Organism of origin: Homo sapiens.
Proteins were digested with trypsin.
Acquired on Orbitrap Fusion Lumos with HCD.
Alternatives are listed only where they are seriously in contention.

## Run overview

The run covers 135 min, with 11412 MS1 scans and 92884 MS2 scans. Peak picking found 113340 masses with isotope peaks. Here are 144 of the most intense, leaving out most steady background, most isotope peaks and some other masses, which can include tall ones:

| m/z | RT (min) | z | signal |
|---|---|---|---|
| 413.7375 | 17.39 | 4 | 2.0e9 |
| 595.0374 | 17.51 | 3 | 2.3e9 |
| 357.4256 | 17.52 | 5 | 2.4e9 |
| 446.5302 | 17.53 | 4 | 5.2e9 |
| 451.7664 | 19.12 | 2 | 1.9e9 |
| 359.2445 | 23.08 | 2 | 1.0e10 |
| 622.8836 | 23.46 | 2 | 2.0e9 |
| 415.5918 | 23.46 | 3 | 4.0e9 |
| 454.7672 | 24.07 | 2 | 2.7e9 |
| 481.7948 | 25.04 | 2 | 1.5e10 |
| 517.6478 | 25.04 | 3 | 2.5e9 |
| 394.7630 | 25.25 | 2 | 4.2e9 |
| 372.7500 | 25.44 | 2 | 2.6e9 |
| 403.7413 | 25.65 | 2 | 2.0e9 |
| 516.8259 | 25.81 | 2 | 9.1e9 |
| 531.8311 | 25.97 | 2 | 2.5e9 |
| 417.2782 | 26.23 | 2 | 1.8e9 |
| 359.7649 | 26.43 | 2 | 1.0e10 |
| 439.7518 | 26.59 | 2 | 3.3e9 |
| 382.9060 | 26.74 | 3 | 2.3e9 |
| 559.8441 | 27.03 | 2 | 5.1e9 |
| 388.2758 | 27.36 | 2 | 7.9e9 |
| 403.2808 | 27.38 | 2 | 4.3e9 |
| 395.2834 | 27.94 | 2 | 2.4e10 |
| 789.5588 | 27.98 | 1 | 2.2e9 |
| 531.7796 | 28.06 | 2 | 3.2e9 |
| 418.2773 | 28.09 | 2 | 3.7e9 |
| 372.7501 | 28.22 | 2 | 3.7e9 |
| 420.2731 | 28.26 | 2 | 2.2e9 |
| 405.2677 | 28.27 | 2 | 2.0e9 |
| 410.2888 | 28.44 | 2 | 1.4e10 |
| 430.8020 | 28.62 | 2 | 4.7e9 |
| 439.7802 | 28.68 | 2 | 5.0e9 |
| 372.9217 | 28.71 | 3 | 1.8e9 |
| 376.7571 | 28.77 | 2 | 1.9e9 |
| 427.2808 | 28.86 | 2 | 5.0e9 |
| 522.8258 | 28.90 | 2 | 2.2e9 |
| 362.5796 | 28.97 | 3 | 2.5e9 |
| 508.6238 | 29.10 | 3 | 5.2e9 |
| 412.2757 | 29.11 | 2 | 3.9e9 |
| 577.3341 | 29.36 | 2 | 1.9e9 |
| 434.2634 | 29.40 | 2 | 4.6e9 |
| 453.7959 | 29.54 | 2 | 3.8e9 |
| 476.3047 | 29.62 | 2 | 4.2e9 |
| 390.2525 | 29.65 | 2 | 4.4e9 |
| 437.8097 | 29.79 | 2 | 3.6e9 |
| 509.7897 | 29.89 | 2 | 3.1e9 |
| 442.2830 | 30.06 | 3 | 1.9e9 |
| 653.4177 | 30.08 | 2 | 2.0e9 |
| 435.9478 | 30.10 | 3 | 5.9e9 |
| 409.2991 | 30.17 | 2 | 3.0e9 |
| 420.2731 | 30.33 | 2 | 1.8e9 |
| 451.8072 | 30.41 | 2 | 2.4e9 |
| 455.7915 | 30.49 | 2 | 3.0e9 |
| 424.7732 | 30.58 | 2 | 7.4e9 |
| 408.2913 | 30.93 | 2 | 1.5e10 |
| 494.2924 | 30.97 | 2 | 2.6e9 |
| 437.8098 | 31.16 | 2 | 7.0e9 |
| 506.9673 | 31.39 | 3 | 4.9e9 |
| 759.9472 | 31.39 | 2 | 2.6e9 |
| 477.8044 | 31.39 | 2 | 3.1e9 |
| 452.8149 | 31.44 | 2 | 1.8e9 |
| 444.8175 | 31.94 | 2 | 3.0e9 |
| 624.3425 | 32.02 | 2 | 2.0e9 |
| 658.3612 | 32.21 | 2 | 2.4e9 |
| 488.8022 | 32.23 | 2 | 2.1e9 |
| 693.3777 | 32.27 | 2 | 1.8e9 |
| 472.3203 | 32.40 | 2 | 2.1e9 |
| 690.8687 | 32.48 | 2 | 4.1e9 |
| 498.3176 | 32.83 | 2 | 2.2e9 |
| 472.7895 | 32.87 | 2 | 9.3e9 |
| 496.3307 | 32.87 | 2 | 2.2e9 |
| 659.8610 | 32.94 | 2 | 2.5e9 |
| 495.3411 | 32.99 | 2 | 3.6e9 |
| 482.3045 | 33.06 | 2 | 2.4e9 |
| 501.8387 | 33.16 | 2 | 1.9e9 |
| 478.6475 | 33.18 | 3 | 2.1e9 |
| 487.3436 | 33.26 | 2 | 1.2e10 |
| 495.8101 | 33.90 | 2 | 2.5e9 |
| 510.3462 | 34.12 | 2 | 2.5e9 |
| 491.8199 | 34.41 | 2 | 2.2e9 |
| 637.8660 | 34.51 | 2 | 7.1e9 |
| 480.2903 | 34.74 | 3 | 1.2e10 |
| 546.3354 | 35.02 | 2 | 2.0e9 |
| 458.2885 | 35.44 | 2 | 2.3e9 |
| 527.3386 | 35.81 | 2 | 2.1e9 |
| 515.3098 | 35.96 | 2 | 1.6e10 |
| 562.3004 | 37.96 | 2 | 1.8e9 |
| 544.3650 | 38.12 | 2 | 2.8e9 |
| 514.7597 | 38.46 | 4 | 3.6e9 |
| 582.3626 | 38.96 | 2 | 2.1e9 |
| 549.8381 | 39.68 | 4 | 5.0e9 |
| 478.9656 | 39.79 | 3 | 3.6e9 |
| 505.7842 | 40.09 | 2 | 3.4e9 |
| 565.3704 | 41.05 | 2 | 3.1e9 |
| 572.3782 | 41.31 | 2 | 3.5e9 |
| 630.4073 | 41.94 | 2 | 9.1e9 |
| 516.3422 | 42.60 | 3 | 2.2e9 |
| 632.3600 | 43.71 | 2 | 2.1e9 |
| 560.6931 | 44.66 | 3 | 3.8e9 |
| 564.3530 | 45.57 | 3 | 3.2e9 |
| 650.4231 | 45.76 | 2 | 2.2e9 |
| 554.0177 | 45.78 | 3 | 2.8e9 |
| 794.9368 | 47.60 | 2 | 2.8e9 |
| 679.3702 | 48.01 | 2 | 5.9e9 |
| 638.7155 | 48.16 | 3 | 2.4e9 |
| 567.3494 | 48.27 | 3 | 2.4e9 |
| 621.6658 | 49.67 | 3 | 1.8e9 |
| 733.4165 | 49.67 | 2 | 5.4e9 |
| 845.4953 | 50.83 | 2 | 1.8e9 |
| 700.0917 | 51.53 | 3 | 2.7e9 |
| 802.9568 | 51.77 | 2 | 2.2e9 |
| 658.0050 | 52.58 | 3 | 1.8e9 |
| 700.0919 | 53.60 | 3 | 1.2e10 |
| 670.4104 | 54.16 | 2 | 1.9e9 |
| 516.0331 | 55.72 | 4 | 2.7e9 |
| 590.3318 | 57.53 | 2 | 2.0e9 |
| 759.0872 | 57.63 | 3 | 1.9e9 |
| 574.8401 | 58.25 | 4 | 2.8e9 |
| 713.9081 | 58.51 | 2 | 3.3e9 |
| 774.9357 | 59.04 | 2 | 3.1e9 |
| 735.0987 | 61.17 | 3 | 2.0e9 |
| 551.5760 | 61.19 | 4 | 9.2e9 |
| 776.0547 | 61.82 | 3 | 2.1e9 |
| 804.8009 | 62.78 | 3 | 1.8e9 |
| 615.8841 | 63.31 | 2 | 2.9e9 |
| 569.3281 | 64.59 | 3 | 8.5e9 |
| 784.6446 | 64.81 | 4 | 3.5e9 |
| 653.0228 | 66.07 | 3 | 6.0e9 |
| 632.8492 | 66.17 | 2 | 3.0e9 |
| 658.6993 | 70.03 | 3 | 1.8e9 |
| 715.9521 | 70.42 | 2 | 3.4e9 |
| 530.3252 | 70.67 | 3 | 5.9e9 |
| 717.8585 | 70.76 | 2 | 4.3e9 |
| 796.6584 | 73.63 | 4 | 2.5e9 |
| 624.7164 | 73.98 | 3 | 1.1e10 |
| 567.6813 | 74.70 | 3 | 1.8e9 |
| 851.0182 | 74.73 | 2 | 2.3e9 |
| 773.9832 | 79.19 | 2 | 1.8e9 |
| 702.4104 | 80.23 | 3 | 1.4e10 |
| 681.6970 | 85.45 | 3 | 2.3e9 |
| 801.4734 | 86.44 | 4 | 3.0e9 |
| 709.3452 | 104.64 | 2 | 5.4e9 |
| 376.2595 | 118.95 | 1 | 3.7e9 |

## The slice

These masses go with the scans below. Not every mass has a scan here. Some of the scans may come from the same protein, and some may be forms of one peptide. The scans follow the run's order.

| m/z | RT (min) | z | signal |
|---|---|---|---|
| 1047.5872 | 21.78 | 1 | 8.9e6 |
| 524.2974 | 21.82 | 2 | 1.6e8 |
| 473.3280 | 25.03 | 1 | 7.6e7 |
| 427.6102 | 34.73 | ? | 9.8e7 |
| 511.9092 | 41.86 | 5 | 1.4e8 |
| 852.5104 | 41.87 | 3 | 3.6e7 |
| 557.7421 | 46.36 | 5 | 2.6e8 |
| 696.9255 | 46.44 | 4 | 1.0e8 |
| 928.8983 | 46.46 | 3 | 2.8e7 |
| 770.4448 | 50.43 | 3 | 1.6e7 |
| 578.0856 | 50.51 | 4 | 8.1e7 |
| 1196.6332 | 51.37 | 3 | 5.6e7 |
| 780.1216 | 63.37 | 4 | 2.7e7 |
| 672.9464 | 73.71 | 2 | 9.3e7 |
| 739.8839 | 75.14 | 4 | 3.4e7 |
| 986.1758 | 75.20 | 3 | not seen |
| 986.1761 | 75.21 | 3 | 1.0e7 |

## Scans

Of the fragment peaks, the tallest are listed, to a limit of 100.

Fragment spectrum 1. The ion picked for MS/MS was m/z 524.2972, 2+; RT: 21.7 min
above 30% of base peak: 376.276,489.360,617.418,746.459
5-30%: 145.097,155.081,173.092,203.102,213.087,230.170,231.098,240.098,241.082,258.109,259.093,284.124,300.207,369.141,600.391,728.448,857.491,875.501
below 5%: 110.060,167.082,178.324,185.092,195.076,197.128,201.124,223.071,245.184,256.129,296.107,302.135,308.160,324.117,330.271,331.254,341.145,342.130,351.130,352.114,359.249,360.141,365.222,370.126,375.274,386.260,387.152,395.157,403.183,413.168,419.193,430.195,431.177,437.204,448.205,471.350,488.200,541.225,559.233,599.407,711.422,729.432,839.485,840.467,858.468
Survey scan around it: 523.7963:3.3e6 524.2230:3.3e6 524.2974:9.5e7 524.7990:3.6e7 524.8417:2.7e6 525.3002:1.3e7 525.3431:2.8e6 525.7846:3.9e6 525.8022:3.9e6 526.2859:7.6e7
Top hit: ATEEQLK[+229.1629] (confidence 0.98)
Identified fragments:
a2: 145.097
b2-H2O: 155.081
b2: 173.092
int TE-CO: 203.102
int TE-H2O: 213.087
cleaved tag: 230.170
int TE: 231.098
int EQ-H2O: 240.098
int EE-H2O: 241.082
int EQ: 258.109
int EE: 259.093
b3-H2O: 284.124
b3: 302.135
int TEE-H2O: 342.130
y1-NH3: 359.249
int TEE: 360.141
y4-NH3++: 365.222
int EEQ-H2O: 369.141
y1: 376.276
int EEQ: 387.152
a4: 403.183
b4-H2O: 413.168
b4: 431.177
y2-H2O: 471.350
int TEEQ: 488.200
y2: 489.360
b5-H2O: 541.225
b5: 559.233
y3-H2O: 599.407
y3-NH3: 600.391
y3: 617.418
y4-H2O: 728.448
y4-NH3: 729.432
y4: 746.459
y5-H2O: 857.491
y5-NH3: 858.468
y5: 875.501

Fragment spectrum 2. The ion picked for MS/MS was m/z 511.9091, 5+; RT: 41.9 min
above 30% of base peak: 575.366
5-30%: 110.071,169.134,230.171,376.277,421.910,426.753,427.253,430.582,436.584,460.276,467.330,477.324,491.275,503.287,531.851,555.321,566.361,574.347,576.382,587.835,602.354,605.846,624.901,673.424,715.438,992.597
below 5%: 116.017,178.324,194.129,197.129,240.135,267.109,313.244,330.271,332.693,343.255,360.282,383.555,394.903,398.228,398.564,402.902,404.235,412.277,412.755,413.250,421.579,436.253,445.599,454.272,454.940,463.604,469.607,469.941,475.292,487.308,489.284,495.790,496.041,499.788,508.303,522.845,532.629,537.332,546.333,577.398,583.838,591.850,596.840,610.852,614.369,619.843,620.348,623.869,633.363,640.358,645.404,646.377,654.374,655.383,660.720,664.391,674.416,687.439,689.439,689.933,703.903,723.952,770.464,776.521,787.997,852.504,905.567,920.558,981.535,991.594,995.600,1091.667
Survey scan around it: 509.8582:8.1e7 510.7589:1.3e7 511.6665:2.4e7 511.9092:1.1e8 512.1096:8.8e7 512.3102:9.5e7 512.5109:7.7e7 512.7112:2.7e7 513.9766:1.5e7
Top hit: LC[+57.0215]VLHEK[+229.1629]TPVSEK[+229.1629]VTK[+229.1629] (confidence 0.99)
Identified fragments:
immonium H: 110.071
int PV-CO: 169.134
int PV: 197.129
cleaved tag: 230.171
int HE: 267.109
y1: 376.277
b8+++: 404.235
b9+++: 436.584
y4++: 467.330
b10+++: 469.607
b10+++ isotope: 469.941
y2: 477.324
int EK[+229.1629]: 487.308
precursor-H2O^5: 508.303
y5-H2O++: 522.845
y5++: 531.851
b7++: 555.321
y6-H2O++: 566.361
y6++: 575.366
b8-H2O++: 596.840
b8++: 605.846
y7++: 624.901
b9++: 654.374
b13+++: 660.720
y8++: 673.424
b10++: 703.903
y9-NH3++: 715.438
y9++: 723.952
int PVSEK[+229.1629]: 770.464

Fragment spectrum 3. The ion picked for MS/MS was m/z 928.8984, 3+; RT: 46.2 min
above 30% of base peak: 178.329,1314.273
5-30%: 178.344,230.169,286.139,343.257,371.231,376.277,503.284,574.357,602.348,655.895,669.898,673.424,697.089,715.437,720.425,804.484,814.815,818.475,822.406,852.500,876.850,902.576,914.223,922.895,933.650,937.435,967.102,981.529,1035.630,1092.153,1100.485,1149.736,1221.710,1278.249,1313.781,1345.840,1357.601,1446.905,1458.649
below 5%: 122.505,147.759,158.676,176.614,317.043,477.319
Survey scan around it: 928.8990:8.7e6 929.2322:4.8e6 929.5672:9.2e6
Relative to scan 2, the neutral mass is about 229.16 Da heavier. Recurring here: scan 2's y1, y2 and y8++. Shifted by that mass, divided by the ion's charge: scan 2's b7++ to 669.898, b8++ to 720.425, b10++ to 818.475.
Top hit: [+229.1629]-LC[+57.0215]VLHEK[+229.1629]TPVSEK[+229.1629]VTK[+229.1629] (confidence 0.99)
Identified fragments:
cleaved tag: 230.169
b1: 343.257
y1: 376.277
y2: 477.319
b2: 503.284
a3: 574.357
b3: 602.348
b7++: 669.898
y8++: 673.424
b4: 715.437
b8++: 720.425
y15+++: 814.815
b10++: 818.475
b5: 852.500
y10++: 902.576
precursor-H2O+++: 922.895
y4: 933.650
y11++: 967.102
b6: 981.529
y12++: 1035.630
y13++: 1092.153
y6: 1149.736
y15++: 1221.710
y8: 1345.840
y9: 1446.905

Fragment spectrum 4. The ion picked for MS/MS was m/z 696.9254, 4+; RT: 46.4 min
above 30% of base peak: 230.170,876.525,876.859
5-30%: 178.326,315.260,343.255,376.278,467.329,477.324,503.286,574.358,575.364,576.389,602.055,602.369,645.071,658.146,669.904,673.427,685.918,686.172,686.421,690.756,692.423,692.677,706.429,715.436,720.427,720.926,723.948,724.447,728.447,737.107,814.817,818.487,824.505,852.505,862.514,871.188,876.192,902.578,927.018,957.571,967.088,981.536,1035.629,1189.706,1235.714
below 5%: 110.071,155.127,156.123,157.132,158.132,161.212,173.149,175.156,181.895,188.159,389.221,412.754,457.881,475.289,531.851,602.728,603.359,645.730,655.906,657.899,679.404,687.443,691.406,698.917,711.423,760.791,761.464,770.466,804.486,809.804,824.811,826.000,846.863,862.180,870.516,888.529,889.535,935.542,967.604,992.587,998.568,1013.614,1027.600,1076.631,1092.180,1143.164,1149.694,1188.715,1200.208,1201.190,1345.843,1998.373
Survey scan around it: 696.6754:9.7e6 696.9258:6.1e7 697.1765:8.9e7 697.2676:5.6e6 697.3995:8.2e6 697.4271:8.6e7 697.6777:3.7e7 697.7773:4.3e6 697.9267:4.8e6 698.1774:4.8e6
The same neutral mass as scan 3, in a different charge state and at about the same time. Shared peaks include scan 3's b10++, y1, y2, y8, y8++, y10++, y12++ and y15+++.
Top hit: [+229.1629]-LC[+57.0215]VLHEK[+229.1629]TPVSEK[+229.1629]VTK[+229.1629] (confidence 0.99)
Identified fragments:
immonium H: 110.071
cleaved tag: 230.170
a1: 315.260
b1: 343.255
y1: 376.278
y4++: 467.329
a2: 475.289
y2: 477.324
b2: 503.286
y5++: 531.851
a3: 574.358
y6++: 575.364
y3: 576.389
y10+++: 602.055
y11+++: 645.071
b7++: 669.904
y8++: 673.427
a4: 687.443
y12+++: 690.756
precursor-H2O++++: 692.423
precursor-NH3++++: 692.677
b8-H2O++: 711.423
b4: 715.436
b8++: 720.427
b8++ isotope: 720.926
y9++: 723.948
y9++ isotope: 724.447
y13+++: 728.447
b13+++: 737.107
y14+++: 761.464
int PVSEK[+229.1629]: 770.466
y15+++: 814.817
b10++: 818.487
a5: 824.505
b5: 852.505
y10++: 902.578
b6: 981.536
y12++: 1035.629
y13++: 1092.180
y8: 1345.843

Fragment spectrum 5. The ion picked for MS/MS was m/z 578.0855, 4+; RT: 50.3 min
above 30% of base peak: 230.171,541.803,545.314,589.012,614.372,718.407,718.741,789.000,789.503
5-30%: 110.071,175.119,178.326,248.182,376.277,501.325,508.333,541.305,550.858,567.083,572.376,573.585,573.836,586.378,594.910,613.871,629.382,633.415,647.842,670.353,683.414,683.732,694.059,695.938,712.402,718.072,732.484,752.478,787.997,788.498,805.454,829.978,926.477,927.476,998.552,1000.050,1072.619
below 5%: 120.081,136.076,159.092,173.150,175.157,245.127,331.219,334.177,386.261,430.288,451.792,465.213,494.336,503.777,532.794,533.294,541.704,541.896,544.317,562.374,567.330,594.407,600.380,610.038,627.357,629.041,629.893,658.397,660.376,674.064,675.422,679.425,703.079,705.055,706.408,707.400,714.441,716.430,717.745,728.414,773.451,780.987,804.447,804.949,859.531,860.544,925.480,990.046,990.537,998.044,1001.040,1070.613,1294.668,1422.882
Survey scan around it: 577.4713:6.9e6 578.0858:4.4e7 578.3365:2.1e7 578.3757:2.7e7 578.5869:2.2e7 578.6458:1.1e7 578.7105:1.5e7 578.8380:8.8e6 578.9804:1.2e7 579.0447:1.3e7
Top hit: [+229.1629]-TVDLK[+229.1629]PDWGK[+229.1629]GYSR (confidence 0.99)
Identified fragments:
immonium Y: 136.076
immonium W: 159.092
y1: 175.119
cleaved tag: 230.171
y2-NH3: 245.127
b1: 331.219
b2: 430.288
y4-NH3: 465.213
b5++: 508.333
y7-H2O++: 532.794
y7-NH3++: 533.294
y7++: 541.803
b3: 545.314
precursor-H2O++++: 573.585
precursor-NH3++++: 573.836
int DLK[+229.1629]: 586.378
y11+++: 589.012
b10+++: 610.038
b7++: 614.372
y12+++: 627.357
b11+++: 629.041
y9++: 647.842
b4: 658.397
y13+++: 660.376
y9: 1294.668

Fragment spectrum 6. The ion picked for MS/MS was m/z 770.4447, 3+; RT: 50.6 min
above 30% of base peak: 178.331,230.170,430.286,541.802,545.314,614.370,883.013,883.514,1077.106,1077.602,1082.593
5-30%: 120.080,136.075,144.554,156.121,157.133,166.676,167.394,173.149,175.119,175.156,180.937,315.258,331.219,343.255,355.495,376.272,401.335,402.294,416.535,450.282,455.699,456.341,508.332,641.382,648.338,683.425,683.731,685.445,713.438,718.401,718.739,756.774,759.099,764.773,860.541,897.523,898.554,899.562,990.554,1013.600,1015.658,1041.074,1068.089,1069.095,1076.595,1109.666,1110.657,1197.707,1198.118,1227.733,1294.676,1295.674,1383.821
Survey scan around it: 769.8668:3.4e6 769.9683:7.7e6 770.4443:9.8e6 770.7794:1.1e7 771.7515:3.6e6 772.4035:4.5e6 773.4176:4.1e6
Same neutral mass as scan 5, at another charge and at about the same time. Recurring here: scan 5's b1, b2, b3, b5++, b7++, y1, y7++ and y9.
Top hit: [+229.1629]-TVDLK[+229.1629]PDWGK[+229.1629]GYSR (confidence 0.90)
Identified fragments:
immonium Y: 136.075
y1: 175.119
cleaved tag: 230.170
b1: 331.219
a2: 402.294
b2: 430.286
b5++: 508.332
y7++: 541.802
b3: 545.314
b7++: 614.370
int DLK[+229.1629]P: 683.425
int VDLK[+229.1629]: 685.445
precursor-NH3+++: 764.773
y11++: 883.013
y11++ isotope: 883.514
b5: 1015.658
y7: 1082.593
b7: 1227.733
y9: 1294.676
y9 isotope: 1295.674

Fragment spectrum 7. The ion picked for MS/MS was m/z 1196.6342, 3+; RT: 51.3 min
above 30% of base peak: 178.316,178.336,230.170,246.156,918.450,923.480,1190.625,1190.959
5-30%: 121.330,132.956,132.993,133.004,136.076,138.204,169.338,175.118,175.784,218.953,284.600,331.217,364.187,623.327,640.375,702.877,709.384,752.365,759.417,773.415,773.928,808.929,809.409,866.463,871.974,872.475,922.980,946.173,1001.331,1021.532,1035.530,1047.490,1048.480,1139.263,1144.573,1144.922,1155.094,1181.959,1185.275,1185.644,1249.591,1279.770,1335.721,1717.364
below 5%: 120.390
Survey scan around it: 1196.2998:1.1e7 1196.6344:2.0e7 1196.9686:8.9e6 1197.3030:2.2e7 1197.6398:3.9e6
Top hit: [+229.1629]-TYEEGLK[+229.1629]HEANNPQLK[+229.1629]EGLQNMEAR picked at isotope +1 (confidence 0.98)
Identified fragments:
immonium Y: 136.076
y1: 175.118
cleaved tag: 230.170
y2: 246.156
b1: 331.217
b3: 623.327
b7++: 640.375
y10++: 702.877
b4: 752.365
y11++: 759.417
b9++: 773.415
b10++: 808.929
y13++: 871.974
y13++ isotope: 872.475
y8: 918.450
b12++: 922.980
b12++ isotope: 923.480
y16++: 1021.532
b14++: 1035.530
y9: 1047.490
precursor-NH3+++: 1190.625
precursor-NH3+++ isotope: 1190.959

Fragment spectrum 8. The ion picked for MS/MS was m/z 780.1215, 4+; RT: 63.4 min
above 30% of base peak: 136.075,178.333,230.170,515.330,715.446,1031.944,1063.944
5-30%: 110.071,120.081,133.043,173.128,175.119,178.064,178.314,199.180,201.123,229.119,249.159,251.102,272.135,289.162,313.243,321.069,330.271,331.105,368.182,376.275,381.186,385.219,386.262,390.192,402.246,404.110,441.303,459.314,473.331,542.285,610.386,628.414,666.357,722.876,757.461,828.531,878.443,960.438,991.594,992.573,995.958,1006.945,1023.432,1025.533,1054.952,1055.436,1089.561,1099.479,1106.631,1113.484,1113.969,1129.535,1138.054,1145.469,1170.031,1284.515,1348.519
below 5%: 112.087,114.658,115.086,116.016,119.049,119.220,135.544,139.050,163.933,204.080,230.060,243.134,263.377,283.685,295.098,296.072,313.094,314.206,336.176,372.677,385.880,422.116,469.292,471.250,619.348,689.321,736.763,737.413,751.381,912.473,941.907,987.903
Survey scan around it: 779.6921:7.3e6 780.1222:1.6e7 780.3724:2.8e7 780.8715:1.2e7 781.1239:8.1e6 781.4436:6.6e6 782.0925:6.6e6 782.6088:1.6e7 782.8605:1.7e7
Top hit: C[+57.0215]C[+57.0215]TK[+229.1629]PESERM[+15.9949]PC[+57.0215]TEDYLSLILNR (confidence 0.95)
Identified fragments:
immonium R-NH3: 112.087
a1: 133.043
immonium Y: 136.075
int LS-CO: 173.128
y1: 175.119
int LS: 201.123
cleaved tag: 230.170
y2-NH3: 272.135
y2: 289.162
int LSL: 314.206
b2: 321.069
b4-H2O++: 381.186
y3-NH3: 385.219
b4++: 390.192
y3: 402.246
b3-H2O: 404.110
b3: 422.116
int TK[+229.1629]-H2O: 441.303
int TK[+229.1629]: 459.314
y4: 515.330
int C[+57.0215]TK[+229.1629]: 619.348
y5: 628.414
b9++: 689.321
y6: 715.446
y7: 828.531
b13++: 941.907
y8: 991.594
b15-NH3++: 1055.436
b15++: 1063.944
b16++: 1145.469

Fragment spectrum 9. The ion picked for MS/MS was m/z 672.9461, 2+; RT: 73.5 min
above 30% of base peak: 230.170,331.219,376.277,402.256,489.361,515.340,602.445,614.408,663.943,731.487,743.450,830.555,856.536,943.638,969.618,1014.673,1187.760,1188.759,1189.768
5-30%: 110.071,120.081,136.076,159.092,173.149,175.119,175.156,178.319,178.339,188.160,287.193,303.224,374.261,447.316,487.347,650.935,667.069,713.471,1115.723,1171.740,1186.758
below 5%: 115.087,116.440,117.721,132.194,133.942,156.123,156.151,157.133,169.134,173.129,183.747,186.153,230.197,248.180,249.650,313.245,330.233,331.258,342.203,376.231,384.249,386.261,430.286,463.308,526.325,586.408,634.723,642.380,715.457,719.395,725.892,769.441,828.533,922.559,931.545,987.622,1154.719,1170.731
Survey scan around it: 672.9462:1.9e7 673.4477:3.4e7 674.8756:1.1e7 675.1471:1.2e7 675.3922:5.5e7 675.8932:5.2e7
Top hit: [+229.1629]-TALVELLK[+229.1629] (confidence 0.99)
Identified fragments:
cleaved tag: 230.170
a1: 303.224
b1: 331.219
int LVE: 342.203
a2: 374.261
y1: 376.277
b2-H2O: 384.249
b2: 402.256
a3: 487.347
y2: 489.361
b3: 515.340
y3: 602.445
b4: 614.408
precursor-H2O++: 663.943
y4-H2O: 713.471
a5: 715.457
y4: 731.487
b5: 743.450
y5: 830.555
b6: 856.536
y6: 943.638
b7: 969.618
y7: 1014.673

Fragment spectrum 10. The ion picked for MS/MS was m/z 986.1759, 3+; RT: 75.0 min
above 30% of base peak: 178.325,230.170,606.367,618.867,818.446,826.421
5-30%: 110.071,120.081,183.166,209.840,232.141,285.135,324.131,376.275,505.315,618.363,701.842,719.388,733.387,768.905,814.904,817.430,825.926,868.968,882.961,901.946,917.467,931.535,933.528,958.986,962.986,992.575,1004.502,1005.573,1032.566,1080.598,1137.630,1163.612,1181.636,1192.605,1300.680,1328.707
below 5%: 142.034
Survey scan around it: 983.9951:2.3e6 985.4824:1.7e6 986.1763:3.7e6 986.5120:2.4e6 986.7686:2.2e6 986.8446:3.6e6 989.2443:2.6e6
Top hit: AFDEK[+229.1629]LFTFHADIC[+57.0215]TLPDTEK[+229.1629] (confidence 0.99)
Identified fragments:
immonium H: 110.071
immonium F: 120.081
cleaved tag: 230.170
int FH: 285.135
int HAD: 324.131
y1: 376.275
y2: 505.315
y3: 606.367
b10++: 733.387
b11++: 768.905
y12++: 814.904
y5: 818.446
b12++: 826.421
b13++: 882.961
y6: 931.535
b6: 933.528
b14++: 962.986
b15-H2O++: 1004.502
y7: 1032.566
b7: 1080.598
b8-H2O: 1163.612
b8: 1181.636
y8: 1192.605
b9: 1328.707

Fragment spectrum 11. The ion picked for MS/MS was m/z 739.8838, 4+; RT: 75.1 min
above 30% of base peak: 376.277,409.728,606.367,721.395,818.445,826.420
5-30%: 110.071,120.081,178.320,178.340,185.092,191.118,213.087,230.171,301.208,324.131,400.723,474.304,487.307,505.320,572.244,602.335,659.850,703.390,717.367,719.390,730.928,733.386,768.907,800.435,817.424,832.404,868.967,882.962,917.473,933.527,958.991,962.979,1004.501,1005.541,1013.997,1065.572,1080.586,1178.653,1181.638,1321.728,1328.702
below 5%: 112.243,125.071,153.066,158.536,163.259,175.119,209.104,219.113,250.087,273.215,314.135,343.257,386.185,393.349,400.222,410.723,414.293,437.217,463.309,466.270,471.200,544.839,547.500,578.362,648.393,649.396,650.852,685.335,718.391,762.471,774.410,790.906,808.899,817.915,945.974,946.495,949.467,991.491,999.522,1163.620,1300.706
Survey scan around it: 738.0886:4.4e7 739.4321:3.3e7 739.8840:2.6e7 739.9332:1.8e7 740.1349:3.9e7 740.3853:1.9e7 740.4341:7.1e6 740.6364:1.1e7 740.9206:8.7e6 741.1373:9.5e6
Same neutral mass as scan 10, at another charge and at about the same time. Shared peaks include that scan's b11++, b12++, b13++, b14++, y1, y2, y3 and y5.
Top hit: AFDEK[+229.1629]LFTFHADIC[+57.0215]TLPDTEK[+229.1629] (confidence 0.99)
Identified fragments:
immonium H: 110.071
immonium F: 120.081
int PD-CO: 185.092
a2: 191.118
int HA: 209.104
int PD: 213.087
b2: 219.113
cleaved tag: 230.171
int PDT: 314.135
int HAD: 324.131
y1: 376.277
int TFH: 386.185
y5-H2O++: 400.723
y5++: 409.728
b5++: 410.723
int HADI: 437.217
y6++: 466.270
int FHAD: 471.200
y2-H2O: 487.307
y2: 505.320
int DEK[+229.1629]: 602.335
y3: 606.367
y4-H2O: 703.390
y4: 721.395
b10++: 733.386
b11++: 768.907
y5-H2O: 800.435
b12-H2O++: 817.424
b12-NH3++: 817.915
y5: 818.445
b12++: 826.420
b13++: 882.962
b6: 933.527
b14++: 962.979
b15-H2O++: 1004.501
b7: 1080.586
b8-H2O: 1163.620
b8: 1181.638
b9: 1328.702

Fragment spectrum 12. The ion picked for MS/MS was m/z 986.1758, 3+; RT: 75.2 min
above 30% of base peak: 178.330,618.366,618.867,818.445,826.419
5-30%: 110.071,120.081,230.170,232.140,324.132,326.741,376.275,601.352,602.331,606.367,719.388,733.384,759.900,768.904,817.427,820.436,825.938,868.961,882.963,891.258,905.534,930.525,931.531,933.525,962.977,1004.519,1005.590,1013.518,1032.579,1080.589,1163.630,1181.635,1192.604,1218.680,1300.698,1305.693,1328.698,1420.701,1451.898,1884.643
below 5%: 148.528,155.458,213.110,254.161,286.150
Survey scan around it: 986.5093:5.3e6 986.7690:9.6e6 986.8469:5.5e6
Same precursor as scan 10 and at about the same time. Shared peaks include that scan's b13++, b14++, y1, y3, y5, y6, y7 and y8.
Top hit: AFDEK[+229.1629]LFTFHADIC[+57.0215]TLPDTEK[+229.1629] (confidence 0.99)
Identified fragments:
immonium H: 110.071
immonium F: 120.081
cleaved tag: 230.170
int HAD: 324.132
y1: 376.275
int DEK[+229.1629]: 602.331
y3: 606.367
b10++: 733.384
b11-H2O++: 759.900
b11++: 768.904
y5: 818.445
b5: 820.436
b12++: 826.419
b13++: 882.963
a6: 905.534
y6: 931.531
b6: 933.525
b14++: 962.977
y7: 1032.579
b7: 1080.589
b8-H2O: 1163.630
b8: 1181.635
y8: 1192.604
y9: 1305.693
b9: 1328.698
y10: 1420.701

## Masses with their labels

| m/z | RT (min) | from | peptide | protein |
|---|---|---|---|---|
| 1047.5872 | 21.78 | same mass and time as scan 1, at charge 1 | ATEEQLK[+229.1629] | ALB of Bos taurus (or a close relative), a contaminant |
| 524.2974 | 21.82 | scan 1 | ATEEQLK[+229.1629] | ALB of Bos taurus (or a close relative), a contaminant |
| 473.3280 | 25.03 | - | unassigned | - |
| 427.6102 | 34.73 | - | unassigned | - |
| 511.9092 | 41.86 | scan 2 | LC[+57.0215]VLHEK[+229.1629]TPVSEK[+229.1629]VTK[+229.1629] | ALB of Bos taurus, a contaminant |
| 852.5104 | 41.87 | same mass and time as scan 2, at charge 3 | LC[+57.0215]VLHEK[+229.1629]TPVSEK[+229.1629]VTK[+229.1629] | ALB of Bos taurus, a contaminant |
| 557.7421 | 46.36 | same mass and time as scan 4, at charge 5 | [+229.1629]-LC[+57.0215]VLHEK[+229.1629]TPVSEK[+229.1629]VTK[+229.1629] | ALB of Bos taurus, a contaminant |
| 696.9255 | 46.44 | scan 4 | [+229.1629]-LC[+57.0215]VLHEK[+229.1629]TPVSEK[+229.1629]VTK[+229.1629] | ALB of Bos taurus, a contaminant |
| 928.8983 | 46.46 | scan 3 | [+229.1629]-LC[+57.0215]VLHEK[+229.1629]TPVSEK[+229.1629]VTK[+229.1629] | ALB of Bos taurus, a contaminant |
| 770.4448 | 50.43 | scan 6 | [+229.1629]-TVDLK[+229.1629]PDWGK[+229.1629]GYSR | STIP1 |
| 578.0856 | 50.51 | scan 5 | [+229.1629]-TVDLK[+229.1629]PDWGK[+229.1629]GYSR | STIP1 |
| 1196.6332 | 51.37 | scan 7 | [+229.1629]-TYEEGLK[+229.1629]HEANNPQLK[+229.1629]EGLQNMEAR picked at isotope +1 | STIP1 |
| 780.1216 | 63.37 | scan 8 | C[+57.0215]C[+57.0215]TK[+229.1629]PESERM[+15.9949]PC[+57.0215]TEDYLSLILNR | ALB of Bos taurus, a contaminant |
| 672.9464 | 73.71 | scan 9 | [+229.1629]-TALVELLK[+229.1629] | ALB of Bos taurus, a contaminant |
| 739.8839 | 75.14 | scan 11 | AFDEK[+229.1629]LFTFHADIC[+57.0215]TLPDTEK[+229.1629] | ALB of Bos taurus, a contaminant |
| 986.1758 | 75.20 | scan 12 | AFDEK[+229.1629]LFTFHADIC[+57.0215]TLPDTEK[+229.1629] | ALB of Bos taurus, a contaminant |
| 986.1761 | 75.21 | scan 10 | AFDEK[+229.1629]LFTFHADIC[+57.0215]TLPDTEK[+229.1629] | ALB of Bos taurus, a contaminant |

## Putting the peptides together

- Scans 1, 2, 3, 4, 8, 9, 10, 11 and 12: 5 peptides of Albumin (ALB, P02769, Bos taurus), a common contaminant. These scans cover residues 460-498, 524-544, 550-557 and 562-568 of its 607 residues. 1 of the peptides could also come from a close relative.
- Scans 5, 6 and 7: 2 peptides of Stress-induced-phosphoprotein 1 (STIP1, P31948). These scans cover residues 64-77 and 94-118 of its 543 residues.